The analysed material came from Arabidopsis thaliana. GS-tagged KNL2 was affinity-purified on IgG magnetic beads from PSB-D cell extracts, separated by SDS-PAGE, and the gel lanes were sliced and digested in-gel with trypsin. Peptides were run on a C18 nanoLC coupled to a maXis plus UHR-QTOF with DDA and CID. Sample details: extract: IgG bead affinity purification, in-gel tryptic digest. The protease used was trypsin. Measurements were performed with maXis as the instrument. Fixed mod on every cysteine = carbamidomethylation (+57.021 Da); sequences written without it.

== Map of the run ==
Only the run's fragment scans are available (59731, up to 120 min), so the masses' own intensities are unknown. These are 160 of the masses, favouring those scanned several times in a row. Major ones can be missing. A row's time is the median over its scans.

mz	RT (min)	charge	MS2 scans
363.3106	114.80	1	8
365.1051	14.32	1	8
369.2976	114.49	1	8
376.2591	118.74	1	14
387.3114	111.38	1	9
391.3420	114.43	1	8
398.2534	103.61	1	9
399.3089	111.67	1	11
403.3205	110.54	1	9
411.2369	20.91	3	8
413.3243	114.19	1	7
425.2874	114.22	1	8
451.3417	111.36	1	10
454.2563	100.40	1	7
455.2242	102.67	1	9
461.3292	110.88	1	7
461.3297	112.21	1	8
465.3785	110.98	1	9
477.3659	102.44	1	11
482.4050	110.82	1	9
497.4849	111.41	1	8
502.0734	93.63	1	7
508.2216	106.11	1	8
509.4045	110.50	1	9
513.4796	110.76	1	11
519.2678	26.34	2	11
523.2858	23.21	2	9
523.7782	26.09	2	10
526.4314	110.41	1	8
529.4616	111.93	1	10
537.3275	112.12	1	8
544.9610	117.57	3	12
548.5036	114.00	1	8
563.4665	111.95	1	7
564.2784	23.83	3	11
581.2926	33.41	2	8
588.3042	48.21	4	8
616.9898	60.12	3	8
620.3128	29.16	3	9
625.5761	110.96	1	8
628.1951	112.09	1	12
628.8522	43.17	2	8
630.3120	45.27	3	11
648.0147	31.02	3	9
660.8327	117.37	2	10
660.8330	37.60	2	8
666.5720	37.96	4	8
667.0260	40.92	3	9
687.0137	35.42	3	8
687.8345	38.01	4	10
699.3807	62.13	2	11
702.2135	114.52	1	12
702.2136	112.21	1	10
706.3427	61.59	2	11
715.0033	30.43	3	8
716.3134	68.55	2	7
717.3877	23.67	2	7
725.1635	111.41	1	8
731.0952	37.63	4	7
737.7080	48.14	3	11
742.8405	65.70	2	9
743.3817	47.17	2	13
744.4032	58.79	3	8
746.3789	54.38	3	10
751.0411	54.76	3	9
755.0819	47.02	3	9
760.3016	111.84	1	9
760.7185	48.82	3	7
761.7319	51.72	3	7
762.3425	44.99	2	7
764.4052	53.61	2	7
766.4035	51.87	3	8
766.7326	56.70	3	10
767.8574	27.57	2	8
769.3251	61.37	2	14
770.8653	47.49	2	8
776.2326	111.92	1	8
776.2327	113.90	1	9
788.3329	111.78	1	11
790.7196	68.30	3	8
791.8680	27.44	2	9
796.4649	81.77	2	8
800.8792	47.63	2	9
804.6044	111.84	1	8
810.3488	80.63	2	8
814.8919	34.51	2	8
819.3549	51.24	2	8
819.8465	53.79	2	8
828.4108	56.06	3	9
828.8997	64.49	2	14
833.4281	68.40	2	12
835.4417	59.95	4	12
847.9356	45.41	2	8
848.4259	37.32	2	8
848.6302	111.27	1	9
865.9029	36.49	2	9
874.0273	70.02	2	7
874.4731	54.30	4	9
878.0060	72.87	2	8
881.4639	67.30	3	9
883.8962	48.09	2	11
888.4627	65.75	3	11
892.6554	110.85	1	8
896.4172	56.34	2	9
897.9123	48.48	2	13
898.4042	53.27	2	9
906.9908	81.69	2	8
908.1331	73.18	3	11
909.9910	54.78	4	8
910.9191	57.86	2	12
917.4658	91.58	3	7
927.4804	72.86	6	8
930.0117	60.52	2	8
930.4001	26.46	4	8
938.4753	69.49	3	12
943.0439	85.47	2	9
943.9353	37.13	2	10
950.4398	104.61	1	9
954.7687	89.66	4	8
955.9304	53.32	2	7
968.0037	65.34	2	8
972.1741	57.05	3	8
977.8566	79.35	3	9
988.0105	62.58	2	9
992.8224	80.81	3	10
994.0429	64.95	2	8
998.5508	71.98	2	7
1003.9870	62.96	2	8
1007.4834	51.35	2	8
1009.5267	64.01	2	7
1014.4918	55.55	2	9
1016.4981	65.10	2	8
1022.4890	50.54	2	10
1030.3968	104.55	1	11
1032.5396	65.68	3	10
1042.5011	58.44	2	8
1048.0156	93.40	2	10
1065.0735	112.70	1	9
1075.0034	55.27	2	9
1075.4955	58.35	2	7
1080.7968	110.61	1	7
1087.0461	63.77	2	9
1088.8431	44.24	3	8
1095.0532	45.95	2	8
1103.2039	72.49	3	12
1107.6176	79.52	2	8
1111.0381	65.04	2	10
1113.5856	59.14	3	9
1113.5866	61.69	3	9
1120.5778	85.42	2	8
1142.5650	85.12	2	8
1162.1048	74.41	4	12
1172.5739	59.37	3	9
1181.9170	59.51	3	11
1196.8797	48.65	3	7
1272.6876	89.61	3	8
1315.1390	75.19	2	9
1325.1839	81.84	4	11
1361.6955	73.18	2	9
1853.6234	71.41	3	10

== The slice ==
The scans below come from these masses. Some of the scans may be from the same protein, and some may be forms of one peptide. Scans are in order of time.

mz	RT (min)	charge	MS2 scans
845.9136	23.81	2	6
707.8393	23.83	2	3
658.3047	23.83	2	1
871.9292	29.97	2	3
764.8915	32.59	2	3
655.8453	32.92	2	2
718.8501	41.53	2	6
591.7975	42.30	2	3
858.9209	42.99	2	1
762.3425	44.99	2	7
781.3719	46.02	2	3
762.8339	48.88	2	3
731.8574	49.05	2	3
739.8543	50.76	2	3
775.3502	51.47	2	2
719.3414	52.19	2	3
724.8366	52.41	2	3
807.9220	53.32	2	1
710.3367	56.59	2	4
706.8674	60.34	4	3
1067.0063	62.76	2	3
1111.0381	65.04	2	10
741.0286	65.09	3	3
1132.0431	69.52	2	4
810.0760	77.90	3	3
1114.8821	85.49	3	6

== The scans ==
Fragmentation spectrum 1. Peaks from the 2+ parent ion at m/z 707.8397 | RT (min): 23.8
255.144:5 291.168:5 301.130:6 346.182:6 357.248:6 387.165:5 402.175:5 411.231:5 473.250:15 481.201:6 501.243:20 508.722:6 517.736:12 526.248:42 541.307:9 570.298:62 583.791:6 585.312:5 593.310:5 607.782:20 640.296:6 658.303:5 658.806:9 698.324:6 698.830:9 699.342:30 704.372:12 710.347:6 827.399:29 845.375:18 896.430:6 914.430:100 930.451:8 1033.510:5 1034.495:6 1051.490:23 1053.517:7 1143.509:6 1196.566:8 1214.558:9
First choice: VTYHSQEPSNPR
Estimated probability: 99%
Marked peaks: y2-NH3 at 255.144, YH internal at 301.130, TYH internal at 402.175, y4 at 473.250, b4 at 501.243, y9-NH3++ at 517.736, y9++ at 526.248, y5 at 570.298, y10++ at 607.782, y11++ at 658.303, y11++ M+1 at 658.806, b6-H2O at 698.324, p-H2O++ at 698.830, y6 at 699.342, y7 at 827.399, b7 at 845.375, y8-H2O at 896.430, y8 at 914.430, y9 at 1051.490, b10 at 1143.509, y10 at 1214.558

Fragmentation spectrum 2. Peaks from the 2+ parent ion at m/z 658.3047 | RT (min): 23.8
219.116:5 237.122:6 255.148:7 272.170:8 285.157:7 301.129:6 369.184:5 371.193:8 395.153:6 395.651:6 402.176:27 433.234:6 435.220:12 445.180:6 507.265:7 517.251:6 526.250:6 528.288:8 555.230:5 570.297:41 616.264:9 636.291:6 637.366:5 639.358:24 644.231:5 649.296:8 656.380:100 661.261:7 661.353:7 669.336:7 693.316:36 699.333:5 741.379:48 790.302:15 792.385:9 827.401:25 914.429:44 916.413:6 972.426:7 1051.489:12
Relative to scan 1, this peptide measures about 99.07 Da lighter. Recurring here: that scan's y5, y6, y7, y8, y9 and y9++. Moved by the same mass: scan 1's b4 to 402.176 (b3 here).
First choice: TYHSQEPSNPR
Estimated probability: 99%
Marked peaks: a2 at 237.122, y2-NH3 at 255.148, y2 at 272.170, y3-NH3 at 369.184, b3 at 402.176, y9++ at 526.250, y5 at 570.297, p-H2O++ at 649.296, y6 at 699.333, y7 at 827.401, y8 at 914.429, y9 at 1051.489

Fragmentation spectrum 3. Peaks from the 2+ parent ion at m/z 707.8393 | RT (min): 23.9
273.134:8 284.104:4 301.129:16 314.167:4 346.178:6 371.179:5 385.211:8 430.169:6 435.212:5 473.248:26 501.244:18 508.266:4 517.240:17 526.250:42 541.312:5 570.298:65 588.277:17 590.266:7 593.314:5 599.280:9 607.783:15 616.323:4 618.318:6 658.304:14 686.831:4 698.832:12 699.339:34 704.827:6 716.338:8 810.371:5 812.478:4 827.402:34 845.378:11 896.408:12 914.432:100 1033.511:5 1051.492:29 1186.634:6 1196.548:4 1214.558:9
Same precursor as scan 1 and at about the same time. Shared peaks include that scan's y6, y7, y8, y9, y9++, y10, y10++ and y11++.
First choice: VTYHSQEPSNPR
Estimated probability: 99%
Marked peaks: YH-CO internal at 273.134, YH internal at 301.129, b3-H2O at 346.178, y4 at 473.248, b4 at 501.244, y9-H2O++ at 517.240, y9++ at 526.250, y5 at 570.298, b5 at 588.277, y10++ at 607.783, y11++ at 658.304, p-H2O++ at 698.832, y6 at 699.339, b6 at 716.338, y7-NH3 at 810.371, y7 at 827.402, b7 at 845.378, y8 at 914.432, y9 at 1051.492, y10-H2O at 1196.548, y10 at 1214.558

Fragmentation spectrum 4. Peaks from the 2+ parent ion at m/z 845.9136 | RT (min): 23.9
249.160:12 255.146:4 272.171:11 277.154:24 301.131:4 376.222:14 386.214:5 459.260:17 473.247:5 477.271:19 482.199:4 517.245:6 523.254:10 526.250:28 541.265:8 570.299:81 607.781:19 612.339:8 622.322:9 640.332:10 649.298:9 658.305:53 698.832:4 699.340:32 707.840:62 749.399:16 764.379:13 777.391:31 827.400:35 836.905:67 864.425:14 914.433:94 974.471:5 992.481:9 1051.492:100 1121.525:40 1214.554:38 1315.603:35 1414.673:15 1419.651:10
Relative to scan 1, the neutral mass is about 276.15 Da heavier. The peaks in common include scan 1's y6, y7, y8, y9, y9++, y10, y10++ and y11++. Shifted by that mass: that scan's b4 to 777.391 (b6 here), b7 to 1121.525 (b9 here), b10 to 1419.651 (b12 here).
First choice: YLVTYHSQEPSNPR
Estimated probability: 99%
Marked peaks: a2 at 249.160, y2-NH3 at 255.146, y2 at 272.171, b2 at 277.154, YH internal at 301.131, b3 at 376.222, y3 at 386.214, b4-H2O at 459.260, y4 at 473.247, b4 at 477.271, HSQE internal at 482.199, y9-H2O++ at 517.245, y9++ at 526.250, y5 at 570.299, y10++ at 607.781, a5 at 612.339, b5-H2O at 622.322, b5 at 640.332, y11-H2O++ at 649.298, y11++ at 658.305, y12-H2O++ at 698.832, y6 at 699.340, y12++ at 707.840, a6 at 749.399, y13++ at 764.379, b6 at 777.391, y7 at 827.400, p-H2O++ at 836.905, b7 at 864.425, y8 at 914.433, b8-H2O at 974.471, b8 at 992.481, y9 at 1051.492, b9 at 1121.525, y10 at 1214.554, y11 at 1315.603, y12 at 1414.673, b12 at 1419.651

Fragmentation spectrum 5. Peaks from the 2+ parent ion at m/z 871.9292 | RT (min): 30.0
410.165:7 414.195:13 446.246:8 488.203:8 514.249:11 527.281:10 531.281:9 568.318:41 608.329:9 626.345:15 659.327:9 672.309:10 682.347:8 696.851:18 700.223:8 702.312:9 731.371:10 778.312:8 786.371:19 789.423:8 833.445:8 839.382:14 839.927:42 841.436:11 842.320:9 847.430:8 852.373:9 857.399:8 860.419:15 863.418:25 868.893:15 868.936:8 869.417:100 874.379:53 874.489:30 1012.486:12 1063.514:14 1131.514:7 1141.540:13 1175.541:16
First choice: LM(ox)NVKEEWEPPQAR
Estimated probability: 65%
Marked peaks: y5 at 568.318, b6 at 731.371, p-CH4SO++ at 839.927, b7 at 860.419, p-NH3++ at 863.418, y8 at 1012.486, y9 at 1141.540, b9 at 1175.541

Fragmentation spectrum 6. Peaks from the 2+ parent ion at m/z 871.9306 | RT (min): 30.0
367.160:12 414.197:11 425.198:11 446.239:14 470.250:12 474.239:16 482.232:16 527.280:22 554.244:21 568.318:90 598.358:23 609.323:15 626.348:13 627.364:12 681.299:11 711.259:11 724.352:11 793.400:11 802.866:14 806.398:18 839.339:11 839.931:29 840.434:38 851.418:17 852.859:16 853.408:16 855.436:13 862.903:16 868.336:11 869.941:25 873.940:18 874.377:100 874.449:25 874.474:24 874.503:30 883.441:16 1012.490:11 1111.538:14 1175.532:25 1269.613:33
First choice: LM(ox)NVKEEWEPPQAR
Estimated probability: 70%
Marked peaks: a4 at 446.239, b4 at 474.239, y5 at 568.318, y13-H2O++ at 806.398, p-CH4SO++ at 839.931, p-CH4SO++ M+1 at 840.434, y7 at 883.441, y8 at 1012.490, b9-CH4SO at 1111.538, b9 at 1175.532, y10 at 1269.613

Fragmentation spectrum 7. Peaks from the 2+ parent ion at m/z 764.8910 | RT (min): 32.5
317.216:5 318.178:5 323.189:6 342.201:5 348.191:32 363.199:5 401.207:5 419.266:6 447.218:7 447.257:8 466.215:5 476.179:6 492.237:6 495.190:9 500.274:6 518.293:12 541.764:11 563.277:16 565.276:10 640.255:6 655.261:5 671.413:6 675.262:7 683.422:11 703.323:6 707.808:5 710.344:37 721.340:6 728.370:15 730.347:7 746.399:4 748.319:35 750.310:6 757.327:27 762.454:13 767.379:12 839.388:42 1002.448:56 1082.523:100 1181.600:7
First choice: SLFVPEQGGGNQPAK
Estimated probability: 60%
Marked peaks: b3 at 348.191, a4 at 419.266, b4 at 447.257, y11++ at 541.764, y8 at 728.370, y9-NH3 at 839.388, y11 at 1082.523, y12 at 1181.600

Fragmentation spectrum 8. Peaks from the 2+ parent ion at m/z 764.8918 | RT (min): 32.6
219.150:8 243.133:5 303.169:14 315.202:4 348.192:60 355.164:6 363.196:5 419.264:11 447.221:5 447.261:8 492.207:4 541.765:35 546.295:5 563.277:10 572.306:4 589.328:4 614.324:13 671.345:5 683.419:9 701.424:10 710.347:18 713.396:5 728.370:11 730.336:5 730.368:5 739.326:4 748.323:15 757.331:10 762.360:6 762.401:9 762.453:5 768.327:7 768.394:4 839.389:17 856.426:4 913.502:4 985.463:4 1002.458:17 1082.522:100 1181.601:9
First choice: SLFVPEQGGGNQPAK
Estimated probability: 99%
Marked peaks: y3 at 315.202, b3 at 348.192, PEQ internal at 355.164, a4 at 419.264, b4 at 447.261, y11++ at 541.765, y6 at 614.324, y7 at 671.345, y8 at 728.370, y9-NH3 at 839.389, y9 at 856.426, y10 at 985.463, y11 at 1082.522, y12 at 1181.601

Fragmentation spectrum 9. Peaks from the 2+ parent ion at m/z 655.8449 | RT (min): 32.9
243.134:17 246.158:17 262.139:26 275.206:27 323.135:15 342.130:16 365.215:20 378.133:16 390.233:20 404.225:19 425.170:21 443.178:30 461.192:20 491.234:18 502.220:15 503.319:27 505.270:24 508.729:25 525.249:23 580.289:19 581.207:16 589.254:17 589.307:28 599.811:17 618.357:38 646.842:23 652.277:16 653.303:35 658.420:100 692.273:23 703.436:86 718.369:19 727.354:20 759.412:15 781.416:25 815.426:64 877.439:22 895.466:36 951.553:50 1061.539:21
First choice: ETETFSLIDKK
Estimated probability: 99%
Marked peaks: y2 at 275.206, b3-H2O at 342.130, y3 at 390.233, b4-H2O at 443.178, b4 at 461.192, y4 at 503.319, p-H2O++ at 646.842, y6 at 703.436, y8 at 951.553

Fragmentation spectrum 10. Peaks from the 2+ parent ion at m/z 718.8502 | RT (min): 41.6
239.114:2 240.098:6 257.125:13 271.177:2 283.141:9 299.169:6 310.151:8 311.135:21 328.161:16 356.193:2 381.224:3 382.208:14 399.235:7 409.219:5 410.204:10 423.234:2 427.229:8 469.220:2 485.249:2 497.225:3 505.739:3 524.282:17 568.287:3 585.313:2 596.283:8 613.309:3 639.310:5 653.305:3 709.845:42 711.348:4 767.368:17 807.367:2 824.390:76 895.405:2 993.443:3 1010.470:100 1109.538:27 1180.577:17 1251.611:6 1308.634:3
First choice: QGAAVWGGADTFTR
Estimated probability: 99%
Marked peaks: b3-H2O at 239.114, b3-NH3 at 240.098, b3 at 257.125, GAAV internal at 299.169, b4-H2O at 310.151, b4-NH3 at 311.135, b4 at 328.161, a5 at 399.235, b5-H2O at 409.219, b5-NH3 at 410.204, y3 at 423.234, b5 at 427.229, y9-NH3++ at 497.225, y9++ at 505.739, y4 at 524.282, a6 at 585.313, b6-NH3 at 596.283, b6 at 613.309, y5 at 639.310, b7-NH3 at 653.305, p-H2O++ at 709.845, y7 at 767.368, y8-NH3 at 807.367, y8 at 824.390, b10-H2O at 895.405, y9-NH3 at 993.443, y9 at 1010.470, y10 at 1109.538, y11 at 1180.577, y12 at 1251.611, y13 at 1308.634

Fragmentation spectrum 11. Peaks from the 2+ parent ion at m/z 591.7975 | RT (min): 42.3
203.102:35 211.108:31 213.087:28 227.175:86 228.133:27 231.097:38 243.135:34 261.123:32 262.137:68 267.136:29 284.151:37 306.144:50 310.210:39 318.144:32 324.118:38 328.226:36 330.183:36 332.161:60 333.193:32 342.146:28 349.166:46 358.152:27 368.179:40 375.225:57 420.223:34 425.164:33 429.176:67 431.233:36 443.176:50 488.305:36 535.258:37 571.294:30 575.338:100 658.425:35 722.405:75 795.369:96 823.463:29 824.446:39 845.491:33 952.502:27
Relative to scan 9, this peptide measures about 128.09 Da lighter. Moved by the same mass: scan 9's y3 to 262.137 (y2 here), y4 to 375.225 (y3 here), y6 to 575.338 (y5 here), y8 to 823.463 (y7 here).
First choice: ETETFSLIDK
Estimated probability: 99%
Marked peaks: a2 at 203.102, b2-H2O at 213.087, b2 at 231.097, y2 at 262.137, y3 at 375.225, b4-H2O at 443.176, y4 at 488.305, y5 at 575.338, y6 at 722.405, y7 at 823.463, y8 at 952.502

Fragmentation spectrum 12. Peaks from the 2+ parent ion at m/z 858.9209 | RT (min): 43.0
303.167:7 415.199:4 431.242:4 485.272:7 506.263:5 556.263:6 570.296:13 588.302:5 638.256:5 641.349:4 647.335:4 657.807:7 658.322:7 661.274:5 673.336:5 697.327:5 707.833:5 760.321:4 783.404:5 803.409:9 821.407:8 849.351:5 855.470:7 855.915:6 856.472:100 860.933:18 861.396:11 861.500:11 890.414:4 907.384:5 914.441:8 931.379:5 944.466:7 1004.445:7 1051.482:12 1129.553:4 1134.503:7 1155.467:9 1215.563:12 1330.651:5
First choice: (+26)-YLVTYHSQEPSNPR
Estimated probability: 35%
Marked peaks: b2 at 303.167, b4-H2O at 485.272, y5 at 570.296, b11-NH3++ at 657.807, y12++ at 707.833, b6 at 803.409, y8 at 914.441, y9 at 1051.482

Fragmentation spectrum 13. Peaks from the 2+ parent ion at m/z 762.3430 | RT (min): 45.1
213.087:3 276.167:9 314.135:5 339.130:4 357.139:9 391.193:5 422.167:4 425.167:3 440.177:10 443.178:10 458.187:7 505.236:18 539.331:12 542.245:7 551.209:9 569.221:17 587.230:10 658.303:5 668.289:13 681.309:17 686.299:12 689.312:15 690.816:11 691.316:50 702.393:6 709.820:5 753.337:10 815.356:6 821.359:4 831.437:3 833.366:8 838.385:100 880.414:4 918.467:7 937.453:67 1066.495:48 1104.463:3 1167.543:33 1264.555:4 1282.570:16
First choice: SGPDTEVFWNDTR
Estimated probability: 99%
Marked peaks: PD internal at 213.087, y2 at 276.167, PDT internal at 314.135, b4-H2O at 339.130, b4 at 357.139, y3 at 391.193, b5-H2O at 440.177, PDTE internal at 443.178, b5 at 458.187, y4 at 505.236, PDTEV internal at 542.245, b6-H2O at 569.221, b6 at 587.230, a7 at 658.303, b7-H2O at 668.289, y11-H2O++ at 681.309, b7 at 686.299, PDTEVF internal at 689.312, y5 at 691.316, y12-H2O++ at 709.820, p-H2O++ at 753.337, b8-H2O at 815.356, y6-NH3 at 821.359, b8 at 833.366, y6 at 838.385, y7 at 937.453, y8 at 1066.495, y9 at 1167.543, y10-H2O at 1264.555, y10 at 1282.570

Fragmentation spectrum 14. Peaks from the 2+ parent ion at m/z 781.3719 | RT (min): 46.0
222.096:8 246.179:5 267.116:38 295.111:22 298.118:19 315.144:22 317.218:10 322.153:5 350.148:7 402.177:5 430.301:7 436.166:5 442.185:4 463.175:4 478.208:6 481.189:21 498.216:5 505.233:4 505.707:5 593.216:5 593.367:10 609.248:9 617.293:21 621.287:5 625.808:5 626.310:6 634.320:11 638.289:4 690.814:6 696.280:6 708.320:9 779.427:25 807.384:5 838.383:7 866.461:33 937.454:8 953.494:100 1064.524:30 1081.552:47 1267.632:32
First choice: MYWQSSGEYLAVK
Estimated probability: 99%
Marked peaks: y2 at 246.179, a2 at 267.116, b2 at 295.111, WQ internal at 315.144, y3 at 317.218, YW-CO internal at 322.153, YW internal at 350.148, WQS internal at 402.177, y4 at 430.301, b3-H2O at 463.175, YWQ internal at 478.208, b3 at 481.189, y5 at 593.367, b4 at 609.248, y11-NH3++ at 625.808, y11-NH3++ M+1 at 626.310, y11++ at 634.320, b5 at 696.280, y7 at 779.427, y8 at 866.461, y9 at 953.494, y10-NH3 at 1064.524, y10 at 1081.552, y11 at 1267.632

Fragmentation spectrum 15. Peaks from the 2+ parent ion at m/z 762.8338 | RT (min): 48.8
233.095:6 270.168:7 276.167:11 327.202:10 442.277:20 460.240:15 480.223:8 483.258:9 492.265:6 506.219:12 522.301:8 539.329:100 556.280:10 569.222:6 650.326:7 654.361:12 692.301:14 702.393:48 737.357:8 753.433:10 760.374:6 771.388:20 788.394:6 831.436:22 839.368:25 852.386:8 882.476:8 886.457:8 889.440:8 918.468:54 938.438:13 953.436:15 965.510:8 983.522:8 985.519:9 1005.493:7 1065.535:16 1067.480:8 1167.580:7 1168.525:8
Against scan 13, the neutral mass is about 0.98 Da heavier. Recurring here: that scan's y2. Moved by the same mass: scan 13's y4 to 506.219, y5 to 692.301, y6 to 839.368, y7 to 938.438, y8 to 1067.480.
First choice: SGPDTEVFWN(deam)DTR
Estimated probability: 95%
Marked peaks: y2 at 276.167, y4 at 506.219, b6-H2O at 569.222, y5 at 692.301, y6 at 839.368, y7 at 938.438, y8 at 1067.480, y9 at 1168.525

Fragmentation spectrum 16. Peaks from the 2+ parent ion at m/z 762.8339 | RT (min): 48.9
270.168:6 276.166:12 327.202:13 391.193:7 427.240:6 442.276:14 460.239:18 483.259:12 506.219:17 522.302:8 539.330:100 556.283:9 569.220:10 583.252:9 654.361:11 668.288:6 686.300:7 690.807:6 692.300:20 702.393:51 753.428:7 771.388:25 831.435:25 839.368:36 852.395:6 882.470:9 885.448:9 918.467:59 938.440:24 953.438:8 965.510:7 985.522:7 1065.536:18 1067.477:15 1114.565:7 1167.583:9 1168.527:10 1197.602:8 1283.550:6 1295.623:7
The same precursor as scan 15 and at about the same time. Recurring here: that scan's y2, y4, y5, y6, y7, y8 and y9.
First choice: SGPDTEVFWN(deam)DTR
Estimated probability: 99%
Marked peaks: y2 at 276.166, y3 at 391.193, y4 at 506.219, b6-H2O at 569.220, b7-H2O at 668.288, b7 at 686.300, y11++ at 690.807, y5 at 692.300, y6 at 839.368, y7 at 938.440, y8 at 1067.477, y9 at 1168.527, y10 at 1283.550

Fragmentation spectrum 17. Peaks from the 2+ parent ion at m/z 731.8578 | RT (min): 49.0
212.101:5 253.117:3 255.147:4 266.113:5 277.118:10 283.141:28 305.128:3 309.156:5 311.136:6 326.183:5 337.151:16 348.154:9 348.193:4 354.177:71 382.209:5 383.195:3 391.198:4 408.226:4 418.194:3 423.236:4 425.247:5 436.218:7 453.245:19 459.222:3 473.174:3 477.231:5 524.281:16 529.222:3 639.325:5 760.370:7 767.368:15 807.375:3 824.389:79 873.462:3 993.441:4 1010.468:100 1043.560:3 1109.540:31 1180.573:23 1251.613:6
Relative to scan 10, the neutral mass is about 26.02 Da heavier. Shared peaks include scan 10's y3, y4, y7, y9, y10, y11 and y12. Shifted by that mass: scan 10's b3 to 283.141, b4 to 354.177, b5 to 453.245, b6 to 639.325.
First choice: (+26)-QGAAVWGGADTFTR
Estimated probability: 90%
Marked peaks: b2 at 212.101, a3 at 255.147, b3-NH3 at 266.113, b3 at 283.141, a4 at 326.183, b4-NH3 at 337.151, b4 at 354.177, y3 at 423.236, a5 at 425.247, b5-NH3 at 436.218, b5 at 453.245, y4 at 524.281, b6 at 639.325, y7 at 767.368, b9-NH3 at 807.375, y9-NH3 at 993.441, y9 at 1010.468, y10 at 1109.540, y11 at 1180.573, y12 at 1251.613

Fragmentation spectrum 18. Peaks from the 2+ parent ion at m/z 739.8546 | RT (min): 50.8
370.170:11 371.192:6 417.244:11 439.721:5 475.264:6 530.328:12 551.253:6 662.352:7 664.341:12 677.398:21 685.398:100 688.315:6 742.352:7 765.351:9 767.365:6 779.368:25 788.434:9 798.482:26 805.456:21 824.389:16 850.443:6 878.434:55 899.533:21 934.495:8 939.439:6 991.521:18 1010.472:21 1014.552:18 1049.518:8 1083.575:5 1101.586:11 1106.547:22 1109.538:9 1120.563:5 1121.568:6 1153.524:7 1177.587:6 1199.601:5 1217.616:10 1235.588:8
First choice: (ac)-QGAAVWGGADTFTR
Estimated probability: 40%
Marked peaks: b4 at 370.170, y7 at 767.365, y8 at 824.389, y9 at 1010.472, y10 at 1109.538

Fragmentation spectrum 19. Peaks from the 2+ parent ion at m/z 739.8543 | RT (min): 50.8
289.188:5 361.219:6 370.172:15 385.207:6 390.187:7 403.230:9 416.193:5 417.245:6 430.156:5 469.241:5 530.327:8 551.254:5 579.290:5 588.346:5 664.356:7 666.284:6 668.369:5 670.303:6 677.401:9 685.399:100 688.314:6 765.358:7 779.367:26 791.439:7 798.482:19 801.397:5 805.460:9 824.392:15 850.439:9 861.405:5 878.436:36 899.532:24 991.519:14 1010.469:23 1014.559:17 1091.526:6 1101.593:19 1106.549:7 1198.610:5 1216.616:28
First choice: (ac)-QGAAVWGGADTFTR
Estimated probability: 40%
Marked peaks: b4 at 370.172, b5 at 469.241, y8 at 824.392, y9 at 1010.469, y10-H2O at 1091.526

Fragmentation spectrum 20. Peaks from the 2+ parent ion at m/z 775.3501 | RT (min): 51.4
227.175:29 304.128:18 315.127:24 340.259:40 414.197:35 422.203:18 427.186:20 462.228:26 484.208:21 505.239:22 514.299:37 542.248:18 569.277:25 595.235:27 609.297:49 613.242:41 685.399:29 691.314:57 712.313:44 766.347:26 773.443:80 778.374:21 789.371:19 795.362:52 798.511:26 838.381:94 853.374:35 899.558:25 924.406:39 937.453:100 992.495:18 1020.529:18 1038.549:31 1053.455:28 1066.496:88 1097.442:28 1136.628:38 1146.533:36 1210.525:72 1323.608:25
First choice: (+26)-SGPDTEVFWNDTR
Estimated probability: 35%
Marked peaks: b5 at 484.208, y4 at 505.239, PDTEV internal at 542.248, b6-H2O at 595.235, b6 at 613.242, y5 at 691.314, b7 at 712.313, p-H2O++ at 766.347, y6 at 838.381, y7 at 937.453, y8 at 1066.496

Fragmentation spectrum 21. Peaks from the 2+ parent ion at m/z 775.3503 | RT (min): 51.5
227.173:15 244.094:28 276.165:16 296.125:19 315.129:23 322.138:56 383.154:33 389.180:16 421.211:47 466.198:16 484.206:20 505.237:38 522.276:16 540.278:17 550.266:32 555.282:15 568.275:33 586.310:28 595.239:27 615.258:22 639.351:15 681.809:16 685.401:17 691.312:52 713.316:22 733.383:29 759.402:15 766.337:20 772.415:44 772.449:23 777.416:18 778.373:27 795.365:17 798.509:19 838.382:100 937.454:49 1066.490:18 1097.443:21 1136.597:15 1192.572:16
Compared with scan 13, the neutral mass is about 26.01 Da heavier. Recurring here: scan 13's y2, y4, y5, y6, y7 and y8. Moved by the same mass: that scan's b4 to 383.154, b5 to 484.206.
First choice: (+26)-SGPDTEVFWNDTR
Estimated probability: 85%
Marked peaks: y2 at 276.165, b4 at 383.154, b5-H2O at 466.198, b5 at 484.206, y4 at 505.237, b6-H2O at 595.239, y11-NH3++ at 681.809, y5 at 691.312, p-H2O++ at 766.337, y6 at 838.382, y7 at 937.454, y8 at 1066.490

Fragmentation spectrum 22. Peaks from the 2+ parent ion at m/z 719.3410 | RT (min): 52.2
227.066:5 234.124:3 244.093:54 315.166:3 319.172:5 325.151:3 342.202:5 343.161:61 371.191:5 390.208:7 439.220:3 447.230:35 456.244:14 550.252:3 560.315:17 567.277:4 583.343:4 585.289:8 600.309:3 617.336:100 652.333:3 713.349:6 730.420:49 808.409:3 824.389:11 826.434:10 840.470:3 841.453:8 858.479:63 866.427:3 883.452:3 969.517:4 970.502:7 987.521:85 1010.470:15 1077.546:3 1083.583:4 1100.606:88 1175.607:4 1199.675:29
First choice: Q(deam)GAAVWGGADTFTR
Estimated probability: 30%
Marked peaks: y8 at 824.389, y9 at 1010.470

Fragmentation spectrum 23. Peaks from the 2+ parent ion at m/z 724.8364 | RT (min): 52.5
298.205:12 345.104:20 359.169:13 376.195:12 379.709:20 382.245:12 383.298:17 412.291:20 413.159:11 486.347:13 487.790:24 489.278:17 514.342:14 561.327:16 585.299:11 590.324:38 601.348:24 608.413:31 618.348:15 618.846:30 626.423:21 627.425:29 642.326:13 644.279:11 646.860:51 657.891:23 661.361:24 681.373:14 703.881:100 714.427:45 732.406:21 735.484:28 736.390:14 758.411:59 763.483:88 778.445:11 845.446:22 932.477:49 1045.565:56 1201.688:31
First choice: GSADEFSIGGPGGVAGA
Estimated probability: 60%
Marked peaks: y8 at 585.299, y9 at 642.326

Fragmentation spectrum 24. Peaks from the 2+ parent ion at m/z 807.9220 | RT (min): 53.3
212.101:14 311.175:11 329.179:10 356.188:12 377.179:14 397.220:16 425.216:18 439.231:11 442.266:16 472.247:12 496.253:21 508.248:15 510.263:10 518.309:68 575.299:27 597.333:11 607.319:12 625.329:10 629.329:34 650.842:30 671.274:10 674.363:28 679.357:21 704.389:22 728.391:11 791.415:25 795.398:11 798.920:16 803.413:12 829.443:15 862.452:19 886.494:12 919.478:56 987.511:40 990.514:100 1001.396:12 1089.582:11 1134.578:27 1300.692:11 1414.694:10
First choice: SIGGPGGVAGASWPVFR
Estimated probability: 99%
Marked peaks: GGP internal at 212.101, PGGVAG internal at 439.231, b7-H2O at 508.248, y4 at 518.309, a8 at 597.333, b8-H2O at 607.319, b8 at 625.329, y13++ at 650.842, y14++ at 679.357, y5 at 704.389, y6 at 791.415, p-H2O++ at 798.920, y7 at 862.452, y8 at 919.478, y9 at 990.514, y10 at 1089.582, y13 at 1300.692

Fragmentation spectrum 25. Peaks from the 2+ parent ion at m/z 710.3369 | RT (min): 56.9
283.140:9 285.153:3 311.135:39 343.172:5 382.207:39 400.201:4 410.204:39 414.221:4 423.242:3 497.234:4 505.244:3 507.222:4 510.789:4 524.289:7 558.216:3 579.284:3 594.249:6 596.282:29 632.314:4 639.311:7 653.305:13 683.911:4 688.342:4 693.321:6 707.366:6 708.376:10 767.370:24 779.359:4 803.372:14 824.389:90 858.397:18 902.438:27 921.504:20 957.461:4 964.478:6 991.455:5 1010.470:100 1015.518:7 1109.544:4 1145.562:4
Relative to scan 10, this peptide measures about 17.03 Da lighter. Shared peaks include that scan's y4, y5, y7, y8, y9 and y10. Moved by the same mass: that scan's b4 to 311.135, b5 to 410.204, b6 to 596.282.
First choice: (pyro)-QGAAVWGGADTFTR
Estimated probability: 99%
Marked peaks: a4 at 283.140, b4 at 311.135, a5 at 382.207, VWGG internal at 400.201, b5 at 410.204, y4 at 524.289, b6 at 596.282, y5 at 639.311, b7 at 653.305, y6-NH3 at 693.321, y7 at 767.370, y8 at 824.389, y9 at 1010.470, y10 at 1109.544

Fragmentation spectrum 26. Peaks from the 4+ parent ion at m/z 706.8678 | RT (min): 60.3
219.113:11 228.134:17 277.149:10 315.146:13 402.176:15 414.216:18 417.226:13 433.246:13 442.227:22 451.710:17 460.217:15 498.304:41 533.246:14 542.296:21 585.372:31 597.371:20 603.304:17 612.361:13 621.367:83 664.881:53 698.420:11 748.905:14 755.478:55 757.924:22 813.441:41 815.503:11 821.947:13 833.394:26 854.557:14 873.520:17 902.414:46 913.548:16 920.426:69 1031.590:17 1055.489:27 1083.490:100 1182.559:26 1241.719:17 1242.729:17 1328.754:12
First choice: RPYWTESYVQWSPLGTYLVTLHK
Estimated probability: 99%
Marked peaks: VQ internal at 228.134, QW internal at 315.146, QWS internal at 402.176, VQW internal at 414.216, b3 at 417.226, b7-H2O++ at 451.710, y4 at 498.304, b8-H2O++ at 533.246, y5 at 597.371, b4 at 603.304, y11-H2O++ at 612.361, y11++ at 621.367, y12++ at 664.881, y13++ at 757.924, y14-NH3++ at 813.441, y14++ at 821.947, b6 at 833.394, y7 at 873.520, b7-H2O at 902.414, b7 at 920.426, y9 at 1031.590, a8 at 1055.489, b8 at 1083.490, b9 at 1182.559, y11 at 1241.719, y11 M+1 at 1242.729, y12 at 1328.754

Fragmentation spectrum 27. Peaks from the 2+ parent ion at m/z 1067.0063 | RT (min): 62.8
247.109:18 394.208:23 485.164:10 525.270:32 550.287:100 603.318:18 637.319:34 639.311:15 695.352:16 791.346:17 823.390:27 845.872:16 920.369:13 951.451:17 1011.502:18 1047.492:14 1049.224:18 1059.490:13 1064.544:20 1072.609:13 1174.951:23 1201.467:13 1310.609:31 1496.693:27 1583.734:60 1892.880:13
First choice: RPYWTESYVQWSPLGTY
Estimated probability: 90%
Marked peaks: y5 at 550.287, y6 at 637.319, y7 at 823.390, y8 at 951.451, b10 at 1310.609, b11 at 1496.693, b12 at 1583.734

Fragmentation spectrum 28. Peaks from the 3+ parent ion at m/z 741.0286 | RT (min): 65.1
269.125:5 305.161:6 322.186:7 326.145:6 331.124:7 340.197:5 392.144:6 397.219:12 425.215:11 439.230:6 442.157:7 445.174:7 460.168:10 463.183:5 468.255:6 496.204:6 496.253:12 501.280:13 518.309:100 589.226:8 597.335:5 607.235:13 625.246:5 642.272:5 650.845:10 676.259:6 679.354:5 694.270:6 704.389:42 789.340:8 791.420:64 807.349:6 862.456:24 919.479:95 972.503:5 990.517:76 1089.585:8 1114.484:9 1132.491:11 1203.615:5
Compared with scan 24, this peptide measures about 606.23 Da heavier. Recurring here: that scan's y5, y6, y7, y8, y9, y10, y13++ and y14++.
First choice: GSADEFSIGGPGGVAGASWPVFR
Estimated probability: 99%
Marked peaks: GGPG internal at 269.125, y2-NH3 at 305.161, y2 at 322.186, b4 at 331.124, DEF internal at 392.144, PGGVAG internal at 439.230, b5-H2O at 442.157, b5 at 460.168, ADEF internal at 463.183, y4-NH3 at 501.280, y4 at 518.309, b6-H2O at 589.226, b6 at 607.235, y13++ at 650.845, b7-H2O at 676.259, y14++ at 679.354, b7 at 694.270, y5 at 704.389, b8-H2O at 789.340, y6 at 791.420, b8 at 807.349, y7 at 862.456, y8 at 919.479, y9-H2O at 972.503, y9 at 990.517, y10 at 1089.585, b13-H2O at 1114.484, b13 at 1132.491

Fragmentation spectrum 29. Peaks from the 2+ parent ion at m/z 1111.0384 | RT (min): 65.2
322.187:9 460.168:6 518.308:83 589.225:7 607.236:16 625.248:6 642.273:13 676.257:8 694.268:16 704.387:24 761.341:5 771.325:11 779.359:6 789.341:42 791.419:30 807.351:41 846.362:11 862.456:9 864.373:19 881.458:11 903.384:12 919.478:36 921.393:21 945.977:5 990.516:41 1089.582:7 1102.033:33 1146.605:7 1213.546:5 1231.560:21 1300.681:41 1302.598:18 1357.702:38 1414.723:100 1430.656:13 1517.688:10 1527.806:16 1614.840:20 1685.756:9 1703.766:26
Same neutral mass as scan 28, in a different charge state and at about the same time. The peaks in common include that scan's y2, y4, y5, y6, y7, y8, y9 and y10.
First choice: GSADEFSIGGPGGVAGASWPVFR
Estimated probability: 99%
Marked peaks: y2 at 322.187, b5 at 460.168, y4 at 518.308, b6-H2O at 589.225, b6 at 607.236, b7-H2O at 676.257, b7 at 694.268, y5 at 704.387, a8 at 779.359, b8-H2O at 789.341, y6 at 791.419, b8 at 807.351, b9-H2O at 846.362, y7 at 862.456, b9 at 864.373, y18++ at 881.458, b10-H2O at 903.384, y8 at 919.478, b10 at 921.393, y19++ at 945.977, y9 at 990.516, y10 at 1089.582, p-H2O++ at 1102.033, y11 at 1146.605, b14-H2O at 1213.546, b14 at 1231.560, y13 at 1300.681, b15 at 1302.598, y14 at 1357.702, y15 at 1414.723, b17 at 1430.656, b18 at 1517.688, y16 at 1527.806, y17 at 1614.840, b19-H2O at 1685.756, b19 at 1703.766

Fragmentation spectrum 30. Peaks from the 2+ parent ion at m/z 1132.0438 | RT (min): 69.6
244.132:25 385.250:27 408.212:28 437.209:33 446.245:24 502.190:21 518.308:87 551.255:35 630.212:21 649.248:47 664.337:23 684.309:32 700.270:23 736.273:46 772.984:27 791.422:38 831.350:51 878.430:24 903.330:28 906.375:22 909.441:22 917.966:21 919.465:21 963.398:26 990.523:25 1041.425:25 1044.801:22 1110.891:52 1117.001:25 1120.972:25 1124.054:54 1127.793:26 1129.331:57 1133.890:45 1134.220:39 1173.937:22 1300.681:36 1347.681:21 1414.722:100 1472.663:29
First choice: (ac)-GSADEFSIGGPGGVAGASWPVFR
Estimated probability: 40%
Marked peaks: y4 at 518.308, b6 at 649.248, b7 at 736.273, y6 at 791.422, b8-H2O at 831.350, b9 at 906.375, y8 at 919.465, b10 at 963.398, y9 at 990.523, y13 at 1300.681, y15 at 1414.722, b17 at 1472.663

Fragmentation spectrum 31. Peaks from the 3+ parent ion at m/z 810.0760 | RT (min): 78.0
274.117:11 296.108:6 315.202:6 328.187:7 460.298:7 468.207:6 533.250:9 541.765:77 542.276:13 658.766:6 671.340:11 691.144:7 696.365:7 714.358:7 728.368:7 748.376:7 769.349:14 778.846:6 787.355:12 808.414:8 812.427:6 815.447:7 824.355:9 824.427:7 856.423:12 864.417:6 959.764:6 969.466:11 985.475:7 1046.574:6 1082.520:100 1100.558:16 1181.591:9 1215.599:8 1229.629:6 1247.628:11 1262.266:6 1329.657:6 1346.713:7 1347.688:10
Against scan 8, the neutral mass is about 899.44 Da heavier. Shared peaks include scan 8's y3, y7, y8, y9, y10, y11, y11++ and y12. Moved by the same mass: that scan's b3 to 1247.628 (b11 here), b4 to 1346.713 (b12 here).
First choice: WSPTDSILSLFVPEQGGGNQPAK
Estimated probability: 90%
Marked peaks: b2 at 274.117, y3 at 315.202, y11-NH3++ at 533.250, y11++ at 541.765, y7 at 671.340, y8 at 728.368, b7-H2O at 769.349, b7 at 787.355, y16-H2O++ at 812.427, y9 at 856.423, b9-H2O at 969.466, y10 at 985.475, y11 at 1082.520, b10 at 1100.558, y12 at 1181.591, b11-H2O at 1229.629, b11 at 1247.628, b12 at 1346.713

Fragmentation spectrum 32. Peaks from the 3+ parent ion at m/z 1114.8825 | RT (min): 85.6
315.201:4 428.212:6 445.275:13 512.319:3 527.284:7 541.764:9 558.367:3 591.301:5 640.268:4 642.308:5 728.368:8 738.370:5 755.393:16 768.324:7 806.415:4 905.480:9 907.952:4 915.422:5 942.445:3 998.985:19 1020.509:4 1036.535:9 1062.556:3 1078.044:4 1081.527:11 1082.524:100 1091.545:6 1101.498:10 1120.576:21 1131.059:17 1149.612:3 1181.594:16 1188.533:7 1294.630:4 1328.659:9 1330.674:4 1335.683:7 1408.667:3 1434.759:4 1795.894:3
Relative to scan 31, the neutral mass is about 914.42 Da heavier. Shared peaks include that scan's y3, y8, y11, y11++ and y12. Shifted by that mass: scan 31's b2 to 1188.533 (b10 here).
First choice: VDNVVDICWSPTDSILSLFVPEQGGGNQPAK
Estimated probability: 90%
Marked peaks: y3 at 315.201, b4 at 428.212, b5 at 527.284, y11++ at 541.764, y12++ at 591.301, b6 at 642.308, y8 at 728.368, b7-NH3 at 738.370, b7 at 755.393, b8 at 915.422, y20-H2O++ at 1020.509, y21++ at 1078.044, y11 at 1082.524, b9 at 1101.498, y12 at 1181.594, b10 at 1188.533, y24++ at 1294.630, y13 at 1328.659, y26++ at 1408.667

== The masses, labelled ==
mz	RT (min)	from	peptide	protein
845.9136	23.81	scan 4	YLVTYHSQEPSNPR	TIF3B1
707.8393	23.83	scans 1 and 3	VTYHSQEPSNPR	TIF3B1
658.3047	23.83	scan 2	TYHSQEPSNPR	TIF3B1
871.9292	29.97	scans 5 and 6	LM(ox)NVKEEWEPPQAR (uncertain)	TIF3B1, if the peptide is right
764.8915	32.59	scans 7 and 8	SLFVPEQGGGNQPAK	TIF3B1
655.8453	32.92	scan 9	ETETFSLIDKK	TIF3B1
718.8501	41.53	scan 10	QGAAVWGGADTFTR	TIF3B1
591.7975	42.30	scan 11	ETETFSLIDK	TIF3B1
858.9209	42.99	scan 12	(+26)-YLVTYHSQEPSNPR (only a guess)	TIF3B1, if the peptide is right
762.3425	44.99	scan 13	SGPDTEVFWNDTR	TIF3B1
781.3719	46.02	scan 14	MYWQSSGEYLAVK	TIF3B1
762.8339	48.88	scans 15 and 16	SGPDTEVFWN(deam)DTR	TIF3B1
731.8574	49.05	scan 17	(+26)-QGAAVWGGADTFTR	TIF3B1
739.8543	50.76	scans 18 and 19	(ac)-QGAAVWGGADTFTR (only a guess)	TIF3B1, if the peptide is right
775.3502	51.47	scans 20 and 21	(+26)-SGPDTEVFWNDTR	TIF3B1
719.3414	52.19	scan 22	Q(deam)GAAVWGGADTFTR (only a guess)	TIF3B1, if the peptide is right
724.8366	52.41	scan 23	GSADEFSIGGPGGVAGA (uncertain)	TIF3B1, if the peptide is right
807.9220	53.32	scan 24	SIGGPGGVAGASWPVFR	TIF3B1
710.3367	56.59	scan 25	(pyro)-QGAAVWGGADTFTR	TIF3B1
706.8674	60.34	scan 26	RPYWTESYVQWSPLGTYLVTLHK	TIF3B1
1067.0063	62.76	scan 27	RPYWTESYVQWSPLGTY	TIF3B1
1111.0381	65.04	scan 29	GSADEFSIGGPGGVAGASWPVFR	TIF3B1
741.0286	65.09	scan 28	GSADEFSIGGPGGVAGASWPVFR	TIF3B1
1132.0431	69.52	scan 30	(ac)-GSADEFSIGGPGGVAGASWPVFR (only a guess)	TIF3B1, if the peptide is right
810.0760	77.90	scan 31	WSPTDSILSLFVPEQGGGNQPAK	TIF3B1
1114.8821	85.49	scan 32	VDNVVDICWSPTDSILSLFVPEQGGGNQPAK	TIF3B1

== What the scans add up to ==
- Scans 1, 2, 3, 4, 8, 9, 10, 11, 13, 14, 15, 16, 17, 21, 24, 25, 26, 27, 28, 29, 31 and 32: 15 peptides of Eukaryotic translation initiation factor 3 subunit B (TIF3B1, Q9C5Z1). These scans cover residues 185-197, 207-243, 263-276, 299-321, 343-353, 357-387 and 412-424 of its 712 residues. Scans 5, 6, 7, 12, 18, 19, 20, 22, 23 and 30 may belong here too.